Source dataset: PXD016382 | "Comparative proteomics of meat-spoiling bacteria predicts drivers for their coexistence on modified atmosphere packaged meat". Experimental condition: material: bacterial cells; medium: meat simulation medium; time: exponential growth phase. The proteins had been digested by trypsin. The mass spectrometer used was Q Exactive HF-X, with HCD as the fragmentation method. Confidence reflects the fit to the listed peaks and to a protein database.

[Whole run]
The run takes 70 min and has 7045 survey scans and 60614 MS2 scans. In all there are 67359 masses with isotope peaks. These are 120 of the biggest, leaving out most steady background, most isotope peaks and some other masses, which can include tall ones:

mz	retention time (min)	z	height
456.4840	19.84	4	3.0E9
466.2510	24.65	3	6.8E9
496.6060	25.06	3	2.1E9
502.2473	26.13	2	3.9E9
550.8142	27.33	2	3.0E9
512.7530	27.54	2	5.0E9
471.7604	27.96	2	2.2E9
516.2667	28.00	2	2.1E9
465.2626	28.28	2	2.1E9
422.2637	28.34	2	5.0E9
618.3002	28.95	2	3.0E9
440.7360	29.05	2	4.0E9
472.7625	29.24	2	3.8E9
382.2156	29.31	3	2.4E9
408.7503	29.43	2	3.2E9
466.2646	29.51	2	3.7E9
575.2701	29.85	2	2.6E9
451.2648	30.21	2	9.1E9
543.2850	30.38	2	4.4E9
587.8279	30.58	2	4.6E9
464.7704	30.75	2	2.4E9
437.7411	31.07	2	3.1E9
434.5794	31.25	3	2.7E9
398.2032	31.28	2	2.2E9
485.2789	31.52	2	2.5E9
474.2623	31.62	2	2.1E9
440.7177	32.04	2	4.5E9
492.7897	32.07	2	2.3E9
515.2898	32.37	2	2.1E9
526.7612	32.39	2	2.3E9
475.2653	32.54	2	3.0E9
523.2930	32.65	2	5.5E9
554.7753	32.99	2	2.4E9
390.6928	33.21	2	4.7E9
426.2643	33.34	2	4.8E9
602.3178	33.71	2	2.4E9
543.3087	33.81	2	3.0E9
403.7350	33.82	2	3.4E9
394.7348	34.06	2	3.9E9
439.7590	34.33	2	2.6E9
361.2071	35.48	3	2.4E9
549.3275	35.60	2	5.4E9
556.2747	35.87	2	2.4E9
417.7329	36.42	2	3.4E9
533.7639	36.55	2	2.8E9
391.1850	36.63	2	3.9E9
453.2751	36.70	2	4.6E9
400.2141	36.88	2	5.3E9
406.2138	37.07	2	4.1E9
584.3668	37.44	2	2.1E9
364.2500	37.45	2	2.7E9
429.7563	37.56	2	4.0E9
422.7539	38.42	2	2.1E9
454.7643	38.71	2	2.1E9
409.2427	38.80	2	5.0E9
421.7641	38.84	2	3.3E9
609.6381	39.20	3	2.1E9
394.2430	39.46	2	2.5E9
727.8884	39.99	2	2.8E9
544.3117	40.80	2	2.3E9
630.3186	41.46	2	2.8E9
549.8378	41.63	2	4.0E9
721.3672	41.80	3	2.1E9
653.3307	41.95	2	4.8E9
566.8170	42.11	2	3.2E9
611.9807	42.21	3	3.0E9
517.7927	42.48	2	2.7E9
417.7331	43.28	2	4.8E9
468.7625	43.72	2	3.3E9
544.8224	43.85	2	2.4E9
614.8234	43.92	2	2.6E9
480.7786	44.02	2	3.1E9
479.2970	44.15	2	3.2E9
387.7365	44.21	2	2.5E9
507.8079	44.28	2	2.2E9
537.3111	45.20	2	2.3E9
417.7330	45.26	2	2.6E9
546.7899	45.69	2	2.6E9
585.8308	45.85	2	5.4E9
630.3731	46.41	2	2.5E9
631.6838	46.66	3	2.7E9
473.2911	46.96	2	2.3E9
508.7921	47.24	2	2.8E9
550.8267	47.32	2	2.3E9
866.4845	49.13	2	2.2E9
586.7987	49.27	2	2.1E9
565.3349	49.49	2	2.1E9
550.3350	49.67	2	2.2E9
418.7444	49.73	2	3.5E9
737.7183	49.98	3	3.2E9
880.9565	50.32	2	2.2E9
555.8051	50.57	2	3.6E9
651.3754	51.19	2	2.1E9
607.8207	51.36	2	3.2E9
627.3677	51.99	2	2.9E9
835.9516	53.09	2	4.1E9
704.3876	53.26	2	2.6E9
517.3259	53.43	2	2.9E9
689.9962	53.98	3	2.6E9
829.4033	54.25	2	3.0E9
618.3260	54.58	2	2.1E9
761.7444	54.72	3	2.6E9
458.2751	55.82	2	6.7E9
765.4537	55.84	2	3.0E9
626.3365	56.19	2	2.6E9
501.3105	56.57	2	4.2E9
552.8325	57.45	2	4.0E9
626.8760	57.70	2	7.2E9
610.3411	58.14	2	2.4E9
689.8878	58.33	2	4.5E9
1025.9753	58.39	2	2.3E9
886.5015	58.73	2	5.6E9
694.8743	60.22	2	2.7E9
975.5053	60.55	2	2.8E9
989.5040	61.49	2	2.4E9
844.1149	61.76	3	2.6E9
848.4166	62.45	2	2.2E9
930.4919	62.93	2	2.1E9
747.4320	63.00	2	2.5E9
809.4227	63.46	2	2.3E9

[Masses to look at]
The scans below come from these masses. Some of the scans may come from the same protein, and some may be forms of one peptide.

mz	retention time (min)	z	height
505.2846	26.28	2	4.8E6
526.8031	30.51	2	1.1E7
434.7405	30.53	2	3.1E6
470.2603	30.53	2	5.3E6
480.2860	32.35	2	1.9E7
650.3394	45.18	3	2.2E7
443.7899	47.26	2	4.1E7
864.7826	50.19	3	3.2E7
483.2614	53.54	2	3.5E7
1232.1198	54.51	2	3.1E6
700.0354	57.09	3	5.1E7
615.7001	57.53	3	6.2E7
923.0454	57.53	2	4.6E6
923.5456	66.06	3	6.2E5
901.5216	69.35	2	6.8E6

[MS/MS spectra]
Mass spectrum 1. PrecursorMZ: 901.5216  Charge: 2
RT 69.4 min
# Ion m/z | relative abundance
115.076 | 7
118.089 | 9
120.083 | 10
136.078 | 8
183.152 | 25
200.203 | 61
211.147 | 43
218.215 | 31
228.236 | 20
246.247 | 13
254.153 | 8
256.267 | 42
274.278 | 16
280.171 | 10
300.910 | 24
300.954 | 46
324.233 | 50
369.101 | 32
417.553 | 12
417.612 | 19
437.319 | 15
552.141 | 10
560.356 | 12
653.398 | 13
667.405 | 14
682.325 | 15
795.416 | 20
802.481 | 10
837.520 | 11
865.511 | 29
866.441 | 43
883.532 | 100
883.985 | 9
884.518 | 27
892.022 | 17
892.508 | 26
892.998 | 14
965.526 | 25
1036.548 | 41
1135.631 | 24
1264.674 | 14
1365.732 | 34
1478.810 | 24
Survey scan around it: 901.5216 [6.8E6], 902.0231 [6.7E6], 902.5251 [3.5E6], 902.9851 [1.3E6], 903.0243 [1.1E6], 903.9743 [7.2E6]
ID: IPILTEVAVALSSFEGR, confident, 99%
From: UDP-N-acetylmuramoylalanine--D-glutamate ligase (murD, A0ABP2AZR2)
Matched peaks: 682.325 (y6); 795.416 (y7); 866.441 (y8); 965.526 (y9); 1036.548 (y10); 1135.631 (y11); 1264.674 (y12); 1365.732 (y13); 1478.810 (y14); 211.147 (b2); 324.233 (b3); 437.319 (b4); 667.405 (b6); 837.520 (b8); 183.152 (a2); 892.508 (prec-H2O^2+); 892.998 (prec-NH3^2+); 653.398 (internal PILTEV); 120.083 (Imm-F)

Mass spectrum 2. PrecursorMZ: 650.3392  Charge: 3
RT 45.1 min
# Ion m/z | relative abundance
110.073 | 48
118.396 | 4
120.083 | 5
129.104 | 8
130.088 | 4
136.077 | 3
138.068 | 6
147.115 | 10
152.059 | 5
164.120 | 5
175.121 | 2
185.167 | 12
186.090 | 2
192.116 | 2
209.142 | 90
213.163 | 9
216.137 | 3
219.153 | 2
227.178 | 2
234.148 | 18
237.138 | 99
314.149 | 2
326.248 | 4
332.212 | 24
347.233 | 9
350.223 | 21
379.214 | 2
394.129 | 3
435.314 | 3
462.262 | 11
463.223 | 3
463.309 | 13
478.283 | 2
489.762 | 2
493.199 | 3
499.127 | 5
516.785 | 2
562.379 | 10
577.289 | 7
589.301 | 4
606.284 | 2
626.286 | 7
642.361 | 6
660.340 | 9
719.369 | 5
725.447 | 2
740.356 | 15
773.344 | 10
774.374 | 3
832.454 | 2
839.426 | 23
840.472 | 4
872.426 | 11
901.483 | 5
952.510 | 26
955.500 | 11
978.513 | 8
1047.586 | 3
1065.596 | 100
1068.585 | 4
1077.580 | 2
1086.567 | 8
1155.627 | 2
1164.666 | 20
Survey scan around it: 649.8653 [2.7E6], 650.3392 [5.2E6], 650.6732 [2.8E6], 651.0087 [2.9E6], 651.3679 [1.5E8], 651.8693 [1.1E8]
ID: LQHVLTDNGVVFYNDSK, confident, 99%
From: UDP-N-acetylmuramoylalanine--D-glutamate ligase (murD, A0ABP2AZR2)
Matched peaks: 147.115 (y1); 234.148 (y2); 463.223 (y4); 626.286 (y5); 872.426 (y7); 379.214 (b3); 478.283 (b4); 978.513 (b9); 489.762 (b9^2+); 1077.580 (b10); 129.104 (y1-H2O); 130.088 (y1-NH3); 216.137 (y2-H2O); 110.073 (Imm-H); 120.083 (Imm-F); 136.077 (Imm-Y)

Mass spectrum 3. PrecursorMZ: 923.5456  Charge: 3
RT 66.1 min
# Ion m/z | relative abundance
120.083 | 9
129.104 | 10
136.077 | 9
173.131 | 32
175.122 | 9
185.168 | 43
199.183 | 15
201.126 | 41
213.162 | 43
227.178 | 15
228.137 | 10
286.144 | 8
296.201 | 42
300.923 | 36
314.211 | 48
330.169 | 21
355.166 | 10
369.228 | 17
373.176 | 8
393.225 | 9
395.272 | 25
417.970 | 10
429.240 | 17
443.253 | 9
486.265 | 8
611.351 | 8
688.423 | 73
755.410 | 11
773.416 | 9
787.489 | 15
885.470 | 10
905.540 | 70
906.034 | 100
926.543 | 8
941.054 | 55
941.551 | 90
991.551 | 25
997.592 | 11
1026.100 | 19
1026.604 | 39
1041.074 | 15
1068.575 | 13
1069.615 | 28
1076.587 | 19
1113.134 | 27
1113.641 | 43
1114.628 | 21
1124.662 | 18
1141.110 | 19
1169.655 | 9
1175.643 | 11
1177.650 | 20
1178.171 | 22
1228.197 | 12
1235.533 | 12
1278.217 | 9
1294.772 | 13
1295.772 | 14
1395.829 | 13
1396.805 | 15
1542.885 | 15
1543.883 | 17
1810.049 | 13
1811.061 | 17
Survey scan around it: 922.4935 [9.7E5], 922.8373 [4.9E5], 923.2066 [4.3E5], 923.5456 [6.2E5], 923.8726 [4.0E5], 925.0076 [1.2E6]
ID: IVTVESSGIAPAVFTGLSLHVPVVFAR picked at isotope +2, fairly confident, 90%
From: Xanthine phosphoribosyltransferase (xpt, A0ABM9V4L2)
Matched peaks: 175.122 (y1); 393.225 (y3); 688.423 (y6); 787.489 (y7); 1124.662 (y10); 1294.772 (y12); 1395.829 (y13); 1542.885 (y14); 1810.049 (y17); 905.540 (y17^2+); 941.054 (y18^2+); 997.592 (y19^2+); 1026.100 (y20^2+); 1069.615 (y21^2+); 1113.134 (y22^2+); 1177.650 (y23^2+); 213.162 (b2); 314.211 (b3); 773.416 (b8); 296.201 (b3-H2O); 395.272 (b4-H2O); 611.351 (b6-H2O); 755.410 (b8-H2O); 185.168 (a2); 173.131 (internal VT-CO); 201.126 (internal VT); 330.169 (internal TVE); 429.240 (internal VTVE); 120.083 (Imm-F); 906.034 (y17^2+ M+1); 941.551 (y18^2+ M+1); 1026.604 (y20^2+ M+1); 1113.641 (y22^2+ M+1); 1295.772 (y12 M+1); 1543.883 (y14 M+1); 1811.061 (y17 M+1)

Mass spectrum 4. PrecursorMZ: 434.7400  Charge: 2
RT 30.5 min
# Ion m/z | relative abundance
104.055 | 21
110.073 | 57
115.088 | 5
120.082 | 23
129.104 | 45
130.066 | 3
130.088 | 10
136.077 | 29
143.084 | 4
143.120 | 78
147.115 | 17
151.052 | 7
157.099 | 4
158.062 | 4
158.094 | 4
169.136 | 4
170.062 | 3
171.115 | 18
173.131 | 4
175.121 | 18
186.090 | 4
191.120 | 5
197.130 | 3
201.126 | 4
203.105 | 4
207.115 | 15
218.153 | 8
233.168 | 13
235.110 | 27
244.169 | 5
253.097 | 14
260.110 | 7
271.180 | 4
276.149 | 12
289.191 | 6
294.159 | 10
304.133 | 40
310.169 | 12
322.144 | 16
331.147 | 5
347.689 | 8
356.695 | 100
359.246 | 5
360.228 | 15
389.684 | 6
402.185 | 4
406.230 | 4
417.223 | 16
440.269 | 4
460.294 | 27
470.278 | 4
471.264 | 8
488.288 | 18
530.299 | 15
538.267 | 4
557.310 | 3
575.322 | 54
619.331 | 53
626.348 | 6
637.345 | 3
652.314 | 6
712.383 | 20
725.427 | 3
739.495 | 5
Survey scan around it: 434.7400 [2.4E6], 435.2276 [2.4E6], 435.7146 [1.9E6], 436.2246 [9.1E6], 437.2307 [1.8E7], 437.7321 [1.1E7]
ID: GVHDTAIR, confident, 99%
From: UDP-N-acetylmuramoylalanine--D-glutamate ligase (murD, A0ABP2AZR2)
Matched peaks: 175.121 (y1); 359.246 (y3); 460.294 (y4); 575.322 (y5); 712.383 (y6); 356.695 (y6^2+); 406.230 (y7^2+); 157.099 (b2); 294.159 (b3); 158.094 (y1-NH3); 271.180 (y2-NH3); 557.310 (y5-H2O); 347.689 (y6-H2O^2+); 276.149 (b3-H2O); 129.104 (a2); 110.073 (Imm-H)

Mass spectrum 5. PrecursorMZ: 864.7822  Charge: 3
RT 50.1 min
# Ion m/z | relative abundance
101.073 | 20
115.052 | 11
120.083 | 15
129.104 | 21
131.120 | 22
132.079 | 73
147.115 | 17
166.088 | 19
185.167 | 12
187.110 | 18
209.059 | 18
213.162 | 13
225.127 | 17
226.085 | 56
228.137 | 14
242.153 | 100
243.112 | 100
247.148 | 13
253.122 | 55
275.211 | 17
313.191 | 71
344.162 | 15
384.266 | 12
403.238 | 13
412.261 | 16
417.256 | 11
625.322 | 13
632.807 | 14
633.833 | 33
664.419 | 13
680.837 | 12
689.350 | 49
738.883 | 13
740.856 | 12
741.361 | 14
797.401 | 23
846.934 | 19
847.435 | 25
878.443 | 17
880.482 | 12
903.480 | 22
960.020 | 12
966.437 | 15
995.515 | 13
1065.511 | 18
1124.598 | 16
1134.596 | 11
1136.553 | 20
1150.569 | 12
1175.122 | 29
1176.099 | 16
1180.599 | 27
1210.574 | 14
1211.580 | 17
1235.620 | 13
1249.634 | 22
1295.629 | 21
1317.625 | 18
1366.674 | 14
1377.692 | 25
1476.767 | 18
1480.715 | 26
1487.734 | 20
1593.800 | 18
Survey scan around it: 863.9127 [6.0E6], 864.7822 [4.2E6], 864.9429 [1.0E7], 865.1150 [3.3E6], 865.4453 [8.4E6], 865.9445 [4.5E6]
ID: NQTSNQLLVLNADGQDTDEFIKK picked at isotope +1, confident, 99%
From: UDP-N-acetylmuramoylalanine--D-glutamate ligase (murD, A0ABP2AZR2)
Matched peaks: 147.115 (y1); 275.211 (y2); 664.419 (y5); 880.482 (y7); 995.515 (y8); 1180.599 (y10); 1295.629 (y11); 1366.674 (y12); 1480.715 (y13); 740.856 (y13^2+); 1593.800 (y14); 797.401 (y14^2+); 846.934 (y15^2+); 903.480 (y16^2+); 960.020 (y17^2+); 1124.598 (y20^2+); 1175.122 (y21^2+); 243.112 (b2); 344.162 (b3); 129.104 (y1-H2O); 226.085 (b2-NH3); 101.073 (Imm-Q); 120.083 (Imm-F); 741.361 (y13^2+ M+1); 847.435 (y15^2+ M+1)

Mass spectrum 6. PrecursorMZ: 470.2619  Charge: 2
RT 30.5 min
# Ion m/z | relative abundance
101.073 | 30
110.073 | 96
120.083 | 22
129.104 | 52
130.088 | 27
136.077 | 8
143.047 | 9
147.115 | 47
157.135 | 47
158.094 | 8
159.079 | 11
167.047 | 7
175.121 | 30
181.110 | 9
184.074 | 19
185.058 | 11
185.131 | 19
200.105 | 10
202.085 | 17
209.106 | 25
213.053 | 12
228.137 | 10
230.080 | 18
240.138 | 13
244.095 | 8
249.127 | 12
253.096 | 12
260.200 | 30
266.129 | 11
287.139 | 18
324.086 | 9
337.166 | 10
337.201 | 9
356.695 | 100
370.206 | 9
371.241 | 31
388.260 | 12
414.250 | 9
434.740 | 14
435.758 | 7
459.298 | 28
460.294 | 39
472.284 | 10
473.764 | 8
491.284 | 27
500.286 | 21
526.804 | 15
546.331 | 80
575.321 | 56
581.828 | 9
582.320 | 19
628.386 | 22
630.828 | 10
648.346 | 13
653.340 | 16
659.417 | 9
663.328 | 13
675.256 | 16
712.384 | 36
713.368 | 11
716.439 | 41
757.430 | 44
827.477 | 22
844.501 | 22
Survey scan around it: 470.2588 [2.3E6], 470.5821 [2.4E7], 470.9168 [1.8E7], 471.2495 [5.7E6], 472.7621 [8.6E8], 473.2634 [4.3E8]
Against scan 4, this peptide measures about 71.04 Da heavier. The two peak together, so the shorter may have broken off the longer in the ion source. The peaks in common include scan 4's y1, y4, y5, y6 and y6^2+. Moved by the same mass: scan 4's b2 to 228.137 (b3 here).
ID: AGVHDTAIR, confident, 99%
From: UDP-N-acetylmuramoylalanine--D-glutamate ligase (murD, A0ABP2AZR2)
Matched peaks: 175.121 (y1); 460.294 (y4); 575.321 (y5); 712.384 (y6); 356.695 (y6^2+); 434.740 (y8^2+); 228.137 (b3); 158.094 (y1-NH3); 101.073 (a2); 110.073 (Imm-H)

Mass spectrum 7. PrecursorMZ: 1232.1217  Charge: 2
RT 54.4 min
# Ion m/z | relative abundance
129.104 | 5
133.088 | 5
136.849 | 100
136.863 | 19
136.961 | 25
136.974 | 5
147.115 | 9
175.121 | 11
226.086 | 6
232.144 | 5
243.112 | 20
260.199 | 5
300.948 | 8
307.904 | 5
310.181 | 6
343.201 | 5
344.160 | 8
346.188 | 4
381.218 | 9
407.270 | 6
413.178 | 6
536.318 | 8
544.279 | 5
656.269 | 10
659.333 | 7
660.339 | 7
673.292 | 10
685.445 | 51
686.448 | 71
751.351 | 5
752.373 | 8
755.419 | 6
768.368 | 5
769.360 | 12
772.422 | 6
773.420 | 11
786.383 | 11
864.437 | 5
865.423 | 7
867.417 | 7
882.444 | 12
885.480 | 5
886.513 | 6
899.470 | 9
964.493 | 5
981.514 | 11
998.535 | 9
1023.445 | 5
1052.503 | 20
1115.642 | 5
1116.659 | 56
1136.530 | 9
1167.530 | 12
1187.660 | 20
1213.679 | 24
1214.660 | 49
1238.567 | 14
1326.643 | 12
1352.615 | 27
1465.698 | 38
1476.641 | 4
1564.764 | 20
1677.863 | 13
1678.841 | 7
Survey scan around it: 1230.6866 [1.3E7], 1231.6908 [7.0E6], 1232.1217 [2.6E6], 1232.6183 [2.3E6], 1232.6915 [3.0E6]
ID: NQTSNQLLVLNADGQDTDEFIK, confident, 99%
From: UDP-N-acetylmuramoylalanine--D-glutamate ligase (murD, A0ABP2AZR2)
Matched peaks: 147.115 (y1); 260.199 (y2); 407.270 (y3); 536.318 (y4); 867.417 (y7); 1052.503 (y9); 1167.530 (y10); 1238.567 (y11); 1352.615 (y12); 1465.698 (y13); 1564.764 (y14); 1677.863 (y15); 243.112 (b2); 344.160 (b3); 673.292 (b6); 786.383 (b7); 899.470 (b8); 998.535 (b9); 129.104 (y1-H2O); 226.086 (b2-NH3); 413.178 (b4-H2O); 656.269 (b6-NH3); 768.368 (b7-H2O); 769.360 (b7-NH3); 882.444 (b8-NH3); 981.514 (b9-NH3)

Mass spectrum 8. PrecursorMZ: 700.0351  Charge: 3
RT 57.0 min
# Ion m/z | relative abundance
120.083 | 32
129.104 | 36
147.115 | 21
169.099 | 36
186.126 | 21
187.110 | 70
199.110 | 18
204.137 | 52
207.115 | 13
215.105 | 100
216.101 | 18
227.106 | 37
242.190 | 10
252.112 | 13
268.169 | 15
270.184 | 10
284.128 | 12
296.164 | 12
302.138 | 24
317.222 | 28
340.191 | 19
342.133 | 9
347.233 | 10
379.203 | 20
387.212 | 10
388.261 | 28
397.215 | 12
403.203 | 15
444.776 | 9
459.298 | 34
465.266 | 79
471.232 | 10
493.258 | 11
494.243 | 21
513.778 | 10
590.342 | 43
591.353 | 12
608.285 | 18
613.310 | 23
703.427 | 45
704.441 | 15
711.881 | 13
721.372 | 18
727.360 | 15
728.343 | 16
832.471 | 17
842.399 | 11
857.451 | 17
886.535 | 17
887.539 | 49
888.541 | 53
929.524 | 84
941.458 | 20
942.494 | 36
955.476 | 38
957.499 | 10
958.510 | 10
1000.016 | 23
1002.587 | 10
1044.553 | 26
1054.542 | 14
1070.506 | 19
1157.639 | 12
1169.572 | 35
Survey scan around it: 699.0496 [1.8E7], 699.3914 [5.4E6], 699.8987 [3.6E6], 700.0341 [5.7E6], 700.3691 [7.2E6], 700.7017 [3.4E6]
ID: VDSFLNHQIDPELMAAIGK, confident, 99%
From: Xanthine phosphoribosyltransferase (xpt, A0ABM9V4L2)
Matched peaks: 147.115 (y1); 204.137 (y2); 317.222 (y3); 388.261 (y4); 459.298 (y5); 590.342 (y6); 703.427 (y7); 832.471 (y8); 929.524 (y9); 465.266 (y9^2+); 1044.553 (y10); 1157.639 (y11); 711.881 (y13^2+); 942.494 (y17^2+); 1000.016 (y18^2+); 215.105 (b2); 302.138 (b3); 941.458 (b8); 471.232 (b8^2+); 1054.542 (b9); 1169.572 (b10); 129.104 (y1-H2O); 186.126 (y2-H2O); 513.778 (y10-H2O^2+); 284.128 (b3-H2O); 187.110 (a2); 199.110 (internal PE-CO); 227.106 (internal PE); 252.112 (internal NH); 340.191 (internal PEL); 342.133 (internal DPE); 387.212 (internal LMAA); 493.258 (internal LNHQ); 494.243 (internal HQID); 613.310 (internal PELMAA); 120.083 (Imm-F)

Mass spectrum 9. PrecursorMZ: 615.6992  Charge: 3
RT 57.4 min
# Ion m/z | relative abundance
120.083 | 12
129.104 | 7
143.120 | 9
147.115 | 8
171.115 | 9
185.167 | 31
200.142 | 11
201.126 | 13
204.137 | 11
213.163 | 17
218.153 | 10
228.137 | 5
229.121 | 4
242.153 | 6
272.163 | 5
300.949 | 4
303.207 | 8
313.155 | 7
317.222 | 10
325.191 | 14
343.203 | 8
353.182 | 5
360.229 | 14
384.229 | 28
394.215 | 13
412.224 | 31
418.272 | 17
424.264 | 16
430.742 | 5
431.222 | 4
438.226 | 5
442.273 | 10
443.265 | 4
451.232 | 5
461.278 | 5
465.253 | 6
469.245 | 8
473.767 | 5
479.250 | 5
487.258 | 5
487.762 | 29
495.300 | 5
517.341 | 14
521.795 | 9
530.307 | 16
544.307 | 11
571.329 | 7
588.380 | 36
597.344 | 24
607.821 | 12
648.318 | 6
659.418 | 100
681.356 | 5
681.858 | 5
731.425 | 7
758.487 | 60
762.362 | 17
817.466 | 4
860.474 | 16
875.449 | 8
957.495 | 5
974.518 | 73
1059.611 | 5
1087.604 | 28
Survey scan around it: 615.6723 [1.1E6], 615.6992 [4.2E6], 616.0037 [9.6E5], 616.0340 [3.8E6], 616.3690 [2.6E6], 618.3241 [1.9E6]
ID: LVGPHNLENIVAAVTVAK, confident, 99%
From: UDP-N-acetylmuramoylalanine--D-glutamate ligase (murD, A0ABP2AZR2)
Matched peaks: 147.115 (y1); 218.153 (y2); 317.222 (y3); 418.272 (y4); 517.341 (y5); 588.380 (y6); 659.418 (y7); 758.487 (y8); 213.163 (b2); 731.425 (b7); 860.474 (b8); 430.742 (b8^2+); 974.518 (b9); 487.762 (b9^2+); 1087.604 (b10); 544.307 (b10^2+); 129.104 (y1-H2O); 200.142 (y2-H2O); 201.126 (y2-NH3); 957.495 (b9-NH3); 479.250 (b9-NH3^2+); 185.167 (a2); 1059.611 (a10); 143.120 (internal VA-CO); 171.115 (internal VA); 228.137 (internal NL); 242.153 (internal VAA); 272.163 (internal AVT); 343.203 (internal AAVT)

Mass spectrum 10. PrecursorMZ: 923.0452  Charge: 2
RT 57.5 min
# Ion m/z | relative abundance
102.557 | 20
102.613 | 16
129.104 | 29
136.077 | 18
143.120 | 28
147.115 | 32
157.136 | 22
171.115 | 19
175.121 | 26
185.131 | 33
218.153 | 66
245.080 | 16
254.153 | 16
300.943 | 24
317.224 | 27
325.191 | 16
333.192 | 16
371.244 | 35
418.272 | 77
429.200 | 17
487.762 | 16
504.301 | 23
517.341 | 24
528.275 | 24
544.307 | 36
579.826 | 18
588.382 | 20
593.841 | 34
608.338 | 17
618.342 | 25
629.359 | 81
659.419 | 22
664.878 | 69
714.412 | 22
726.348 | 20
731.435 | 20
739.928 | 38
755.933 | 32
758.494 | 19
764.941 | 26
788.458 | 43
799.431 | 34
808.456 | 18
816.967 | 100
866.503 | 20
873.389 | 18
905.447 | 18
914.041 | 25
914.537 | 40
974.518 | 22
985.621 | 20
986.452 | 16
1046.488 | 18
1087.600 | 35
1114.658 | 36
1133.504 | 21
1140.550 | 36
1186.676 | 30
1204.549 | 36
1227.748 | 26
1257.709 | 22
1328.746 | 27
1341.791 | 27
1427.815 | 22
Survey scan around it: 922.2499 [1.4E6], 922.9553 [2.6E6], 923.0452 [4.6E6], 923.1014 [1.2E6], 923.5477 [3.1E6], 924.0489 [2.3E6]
Same neutral mass as scan 9, in a different charge state and at about the same time. Shared peaks include scan 9's y1, y2, y3, y4, y5, y6, y7 and y8.
ID: LVGPHNLENIVAAVTVAK, confident, 99%
From: UDP-N-acetylmuramoylalanine--D-glutamate ligase (murD, A0ABP2AZR2)
Matched peaks: 147.115 (y1); 218.153 (y2); 317.224 (y3); 418.272 (y4); 517.341 (y5); 588.382 (y6); 659.419 (y7); 758.494 (y8); 985.621 (y10); 1114.658 (y11); 1227.748 (y12); 1341.791 (y13); 739.928 (y14^2+); 788.458 (y15^2+); 816.967 (y16^2+); 866.503 (y17^2+); 504.301 (b5); 618.342 (b6); 731.435 (b7); 974.518 (b9); 487.762 (b9^2+); 1087.600 (b10); 544.307 (b10^2+); 1186.676 (b11); 593.841 (b11^2+); 1257.709 (b12); 629.359 (b12^2+); 1328.746 (b13); 664.878 (b13^2+); 1427.815 (b14); 714.412 (b14^2+); 764.941 (b15^2+); 129.104 (y1-H2O); 808.456 (y16-NH3^2+); 755.933 (b15-H2O^2+); 914.041 (prec-H2O^2+); 914.537 (prec-NH3^2+); 143.120 (internal VA-CO); 171.115 (internal VA); 254.153 (internal VGP)

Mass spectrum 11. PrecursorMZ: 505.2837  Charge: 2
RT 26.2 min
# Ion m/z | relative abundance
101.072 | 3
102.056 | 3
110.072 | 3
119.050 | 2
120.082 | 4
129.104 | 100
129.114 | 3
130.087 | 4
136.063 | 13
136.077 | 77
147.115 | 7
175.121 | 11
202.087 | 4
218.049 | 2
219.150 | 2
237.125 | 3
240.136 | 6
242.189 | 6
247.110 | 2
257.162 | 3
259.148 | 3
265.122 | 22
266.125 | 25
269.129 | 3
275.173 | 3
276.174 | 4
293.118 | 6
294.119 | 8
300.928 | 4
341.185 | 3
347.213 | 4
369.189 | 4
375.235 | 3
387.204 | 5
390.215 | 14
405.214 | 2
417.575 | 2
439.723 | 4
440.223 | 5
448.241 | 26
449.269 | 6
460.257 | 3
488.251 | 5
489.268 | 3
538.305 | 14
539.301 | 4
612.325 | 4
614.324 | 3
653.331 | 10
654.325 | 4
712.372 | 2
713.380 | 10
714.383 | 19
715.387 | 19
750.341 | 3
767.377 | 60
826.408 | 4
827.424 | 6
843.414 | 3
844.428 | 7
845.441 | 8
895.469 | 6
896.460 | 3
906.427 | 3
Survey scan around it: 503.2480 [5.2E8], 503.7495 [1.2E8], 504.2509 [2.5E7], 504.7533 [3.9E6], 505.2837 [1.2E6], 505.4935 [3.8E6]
ID: IKNDYTVR picked at isotope +1, confident, 99%
From: UDP-N-acetylmuramoylalanine--D-glutamate ligase (murD, A0ABP2AZR2)
Matched peaks: 175.121 (y1); 375.235 (y3); 538.305 (y4); 653.331 (y5); 767.377 (y6); 895.469 (y7); 448.241 (y7^2+); 242.189 (b2); 257.162 (y2-NH3); 439.723 (y7-NH3^2+); 129.114 (Imm-R); 136.077 (Imm-Y); 440.223 (y7-NH3^2+ M+1)

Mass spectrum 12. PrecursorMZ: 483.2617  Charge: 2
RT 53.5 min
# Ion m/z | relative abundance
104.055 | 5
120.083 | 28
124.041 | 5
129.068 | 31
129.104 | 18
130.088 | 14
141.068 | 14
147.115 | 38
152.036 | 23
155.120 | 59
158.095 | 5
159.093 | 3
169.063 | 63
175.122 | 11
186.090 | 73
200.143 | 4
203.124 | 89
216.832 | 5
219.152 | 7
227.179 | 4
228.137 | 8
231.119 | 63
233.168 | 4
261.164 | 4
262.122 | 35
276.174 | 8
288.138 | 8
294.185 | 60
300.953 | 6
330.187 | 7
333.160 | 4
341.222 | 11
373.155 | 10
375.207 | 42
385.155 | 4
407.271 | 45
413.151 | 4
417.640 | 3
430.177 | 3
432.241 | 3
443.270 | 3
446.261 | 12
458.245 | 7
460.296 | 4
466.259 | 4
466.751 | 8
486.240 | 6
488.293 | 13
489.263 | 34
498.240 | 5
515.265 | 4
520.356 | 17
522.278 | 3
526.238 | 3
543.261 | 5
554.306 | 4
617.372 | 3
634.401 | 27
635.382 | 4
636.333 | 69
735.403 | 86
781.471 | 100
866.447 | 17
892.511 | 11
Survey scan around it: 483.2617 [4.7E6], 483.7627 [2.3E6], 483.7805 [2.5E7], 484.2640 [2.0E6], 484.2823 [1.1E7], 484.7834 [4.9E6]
ID: VMVFGWAR, confident, 99%
From: UDP-N-acetylmuramoylalanine--D-glutamate ligase (murD, A0ABP2AZR2)
Matched peaks: 175.122 (y1); 432.241 (y3); 489.263 (y4); 636.333 (y5); 735.403 (y6); 866.447 (y7); 231.119 (b2); 330.187 (b3); 158.095 (y1-NH3); 203.124 (a2); 104.055 (Imm-M); 120.083 (Imm-F); 159.093 (Imm-W)
Likely interfering peptide: GQFNILFK [z=2] - 147.115 (y1); 186.090 (b2); 294.185 (y2); 333.160 (b3); 407.271 (y3); 520.356 (y4); 634.401 (y5); 781.471 (y6)

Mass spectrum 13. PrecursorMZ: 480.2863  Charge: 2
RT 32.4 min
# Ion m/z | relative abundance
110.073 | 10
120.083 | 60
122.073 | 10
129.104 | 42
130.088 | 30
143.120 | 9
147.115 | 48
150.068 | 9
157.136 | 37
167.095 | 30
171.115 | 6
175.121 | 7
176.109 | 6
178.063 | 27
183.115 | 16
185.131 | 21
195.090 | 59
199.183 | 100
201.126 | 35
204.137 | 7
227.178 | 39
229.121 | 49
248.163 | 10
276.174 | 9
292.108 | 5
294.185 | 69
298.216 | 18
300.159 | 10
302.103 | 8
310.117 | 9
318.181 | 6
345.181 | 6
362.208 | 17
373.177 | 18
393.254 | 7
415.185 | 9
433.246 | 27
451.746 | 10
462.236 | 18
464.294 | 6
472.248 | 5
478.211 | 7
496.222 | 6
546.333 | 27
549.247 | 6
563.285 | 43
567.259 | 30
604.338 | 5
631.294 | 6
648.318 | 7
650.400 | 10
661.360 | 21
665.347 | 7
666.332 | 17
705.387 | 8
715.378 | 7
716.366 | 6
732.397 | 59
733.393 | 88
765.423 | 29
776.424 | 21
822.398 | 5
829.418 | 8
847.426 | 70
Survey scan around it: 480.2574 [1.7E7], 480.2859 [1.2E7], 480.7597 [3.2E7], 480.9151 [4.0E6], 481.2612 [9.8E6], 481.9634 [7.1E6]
ID: LIAVTGSNGK, confident, 99%
From: UDP-N-acetylmuramoylalanine--D-glutamate ligase (murD, A0ABP2AZR2)
Matched peaks: 147.115 (y1); 204.137 (y2); 318.181 (y3); 462.236 (y5); 563.285 (y6); 733.393 (y8); 227.178 (b2); 298.216 (b3); 129.104 (y1-H2O); 130.088 (y1-NH3); 715.378 (y8-H2O); 716.366 (y8-NH3); 199.183 (a2); 345.181 (internal VTGS)

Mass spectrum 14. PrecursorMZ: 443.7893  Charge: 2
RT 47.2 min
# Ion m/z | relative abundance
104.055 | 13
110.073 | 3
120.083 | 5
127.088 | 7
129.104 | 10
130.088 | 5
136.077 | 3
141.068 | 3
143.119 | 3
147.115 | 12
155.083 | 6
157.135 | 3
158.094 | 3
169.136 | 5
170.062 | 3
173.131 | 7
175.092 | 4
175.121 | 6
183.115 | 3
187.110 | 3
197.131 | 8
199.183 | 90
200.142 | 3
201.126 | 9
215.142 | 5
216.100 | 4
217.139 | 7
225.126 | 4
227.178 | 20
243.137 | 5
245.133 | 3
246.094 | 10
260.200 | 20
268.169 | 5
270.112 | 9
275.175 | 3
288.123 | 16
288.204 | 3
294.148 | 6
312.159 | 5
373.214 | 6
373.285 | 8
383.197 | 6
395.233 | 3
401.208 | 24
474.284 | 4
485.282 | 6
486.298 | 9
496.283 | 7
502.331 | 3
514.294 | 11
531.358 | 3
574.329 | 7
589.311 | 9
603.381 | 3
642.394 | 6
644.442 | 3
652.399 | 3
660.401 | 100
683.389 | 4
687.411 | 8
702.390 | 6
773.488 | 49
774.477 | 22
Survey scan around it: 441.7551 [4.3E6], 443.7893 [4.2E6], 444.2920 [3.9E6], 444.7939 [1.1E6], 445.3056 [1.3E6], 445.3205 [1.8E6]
ID: ILGTEILK, confident, 99%
From: Xanthine phosphoribosyltransferase (xpt, A0ABM9V4L2)
Matched peaks: 147.115 (y1); 260.200 (y2); 373.285 (y3); 502.331 (y4); 603.381 (y5); 660.401 (y6); 773.488 (y7); 227.178 (b2); 514.294 (b5); 129.104 (y1-H2O); 130.088 (y1-NH3); 642.394 (y6-H2O); 496.283 (b5-H2O); 199.183 (a2); 486.298 (a5); 215.142 (internal EI-CO); 225.126 (internal EI-H2O); 243.137 (internal EI); 270.112 (internal GTE-H2O); 288.123 (internal GTE); 401.208 (internal LGTE)

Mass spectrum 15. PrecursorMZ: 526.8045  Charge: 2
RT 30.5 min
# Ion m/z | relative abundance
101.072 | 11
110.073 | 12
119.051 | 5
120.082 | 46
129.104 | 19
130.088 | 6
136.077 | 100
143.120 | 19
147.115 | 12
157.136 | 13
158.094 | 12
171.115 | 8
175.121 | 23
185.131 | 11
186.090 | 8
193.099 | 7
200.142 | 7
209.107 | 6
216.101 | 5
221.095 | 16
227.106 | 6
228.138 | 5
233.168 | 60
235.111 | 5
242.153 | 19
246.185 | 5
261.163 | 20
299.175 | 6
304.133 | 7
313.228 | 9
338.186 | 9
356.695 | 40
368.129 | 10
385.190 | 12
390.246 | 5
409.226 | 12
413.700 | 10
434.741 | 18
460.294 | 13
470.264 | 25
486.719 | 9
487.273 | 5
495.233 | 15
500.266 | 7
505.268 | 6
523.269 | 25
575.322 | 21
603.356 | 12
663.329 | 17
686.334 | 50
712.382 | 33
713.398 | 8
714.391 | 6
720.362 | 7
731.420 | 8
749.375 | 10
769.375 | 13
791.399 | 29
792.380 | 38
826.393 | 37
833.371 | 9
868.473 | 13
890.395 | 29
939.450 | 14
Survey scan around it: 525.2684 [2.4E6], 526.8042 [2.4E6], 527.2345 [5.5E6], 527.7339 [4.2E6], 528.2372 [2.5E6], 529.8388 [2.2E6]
Compared with scan 6, this peptide measures about 113.09 Da heavier. The two peak together, so the shorter may have broken off the longer in the ion source. The peaks in common include scan 6's y1, y4, y5, y6, y6^2+ and y8^2+.
ID: LAGVHDTAIR, confident, 99%
From: UDP-N-acetylmuramoylalanine--D-glutamate ligase (murD, A0ABP2AZR2)
Matched peaks: 175.121 (y1); 460.294 (y4); 575.322 (y5); 712.382 (y6); 356.695 (y6^2+); 868.473 (y8); 434.741 (y8^2+); 470.264 (y9^2+); 185.131 (b2); 242.153 (b3); 158.094 (y1-NH3); 157.136 (a2); 228.138 (internal AGV); 110.073 (Imm-H)
Likely interfering peptide: YGM[Oxidation]YNAYR [z=2] - 221.095 (b2); 338.186 (y2); 368.129 (b3); 409.226 (y3); 523.269 (y4); 686.334 (y5); 833.371 (y6); 890.395 (y7)

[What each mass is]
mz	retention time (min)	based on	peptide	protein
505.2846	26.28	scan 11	IKNDYTVR picked at isotope +1	murD
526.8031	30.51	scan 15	LAGVHDTAIR	murD
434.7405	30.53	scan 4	GVHDTAIR	murD
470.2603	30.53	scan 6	AGVHDTAIR	murD
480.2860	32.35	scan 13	LIAVTGSNGK	murD
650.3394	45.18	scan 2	LQHVLTDNGVVFYNDSK	murD
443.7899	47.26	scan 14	ILGTEILK	xpt
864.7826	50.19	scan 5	NQTSNQLLVLNADGQDTDEFIKK picked at isotope +1	murD
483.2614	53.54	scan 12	VMVFGWAR	murD
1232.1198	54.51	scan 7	NQTSNQLLVLNADGQDTDEFIK	murD
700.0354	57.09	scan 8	VDSFLNHQIDPELMAAIGK	xpt
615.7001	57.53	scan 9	LVGPHNLENIVAAVTVAK	murD
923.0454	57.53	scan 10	LVGPHNLENIVAAVTVAK	murD
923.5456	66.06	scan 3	IVTVESSGIAPAVFTGLSLHVPVVFAR picked at isotope +2	xpt
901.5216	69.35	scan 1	IPILTEVAVALSSFEGR	murD

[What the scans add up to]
- Scans 1, 2, 4, 5, 6, 7, 9, 10, 11, 12, 13 and 15: 11 peptides of UDP-N-acetylmuramoylalanine--D-glutamate ligase (murD, A0ABP2AZR2). These scans cover residues 12-19, 96-122, 212-234, 245-252, 273-300 and 313-329 of its 449 residues.
- Scans 3, 8 and 14: 3 peptides of Xanthine phosphoribosyltransferase (xpt, A0ABM9V4L2). These scans cover residues 14-40 and 54-80 of its 190 residues.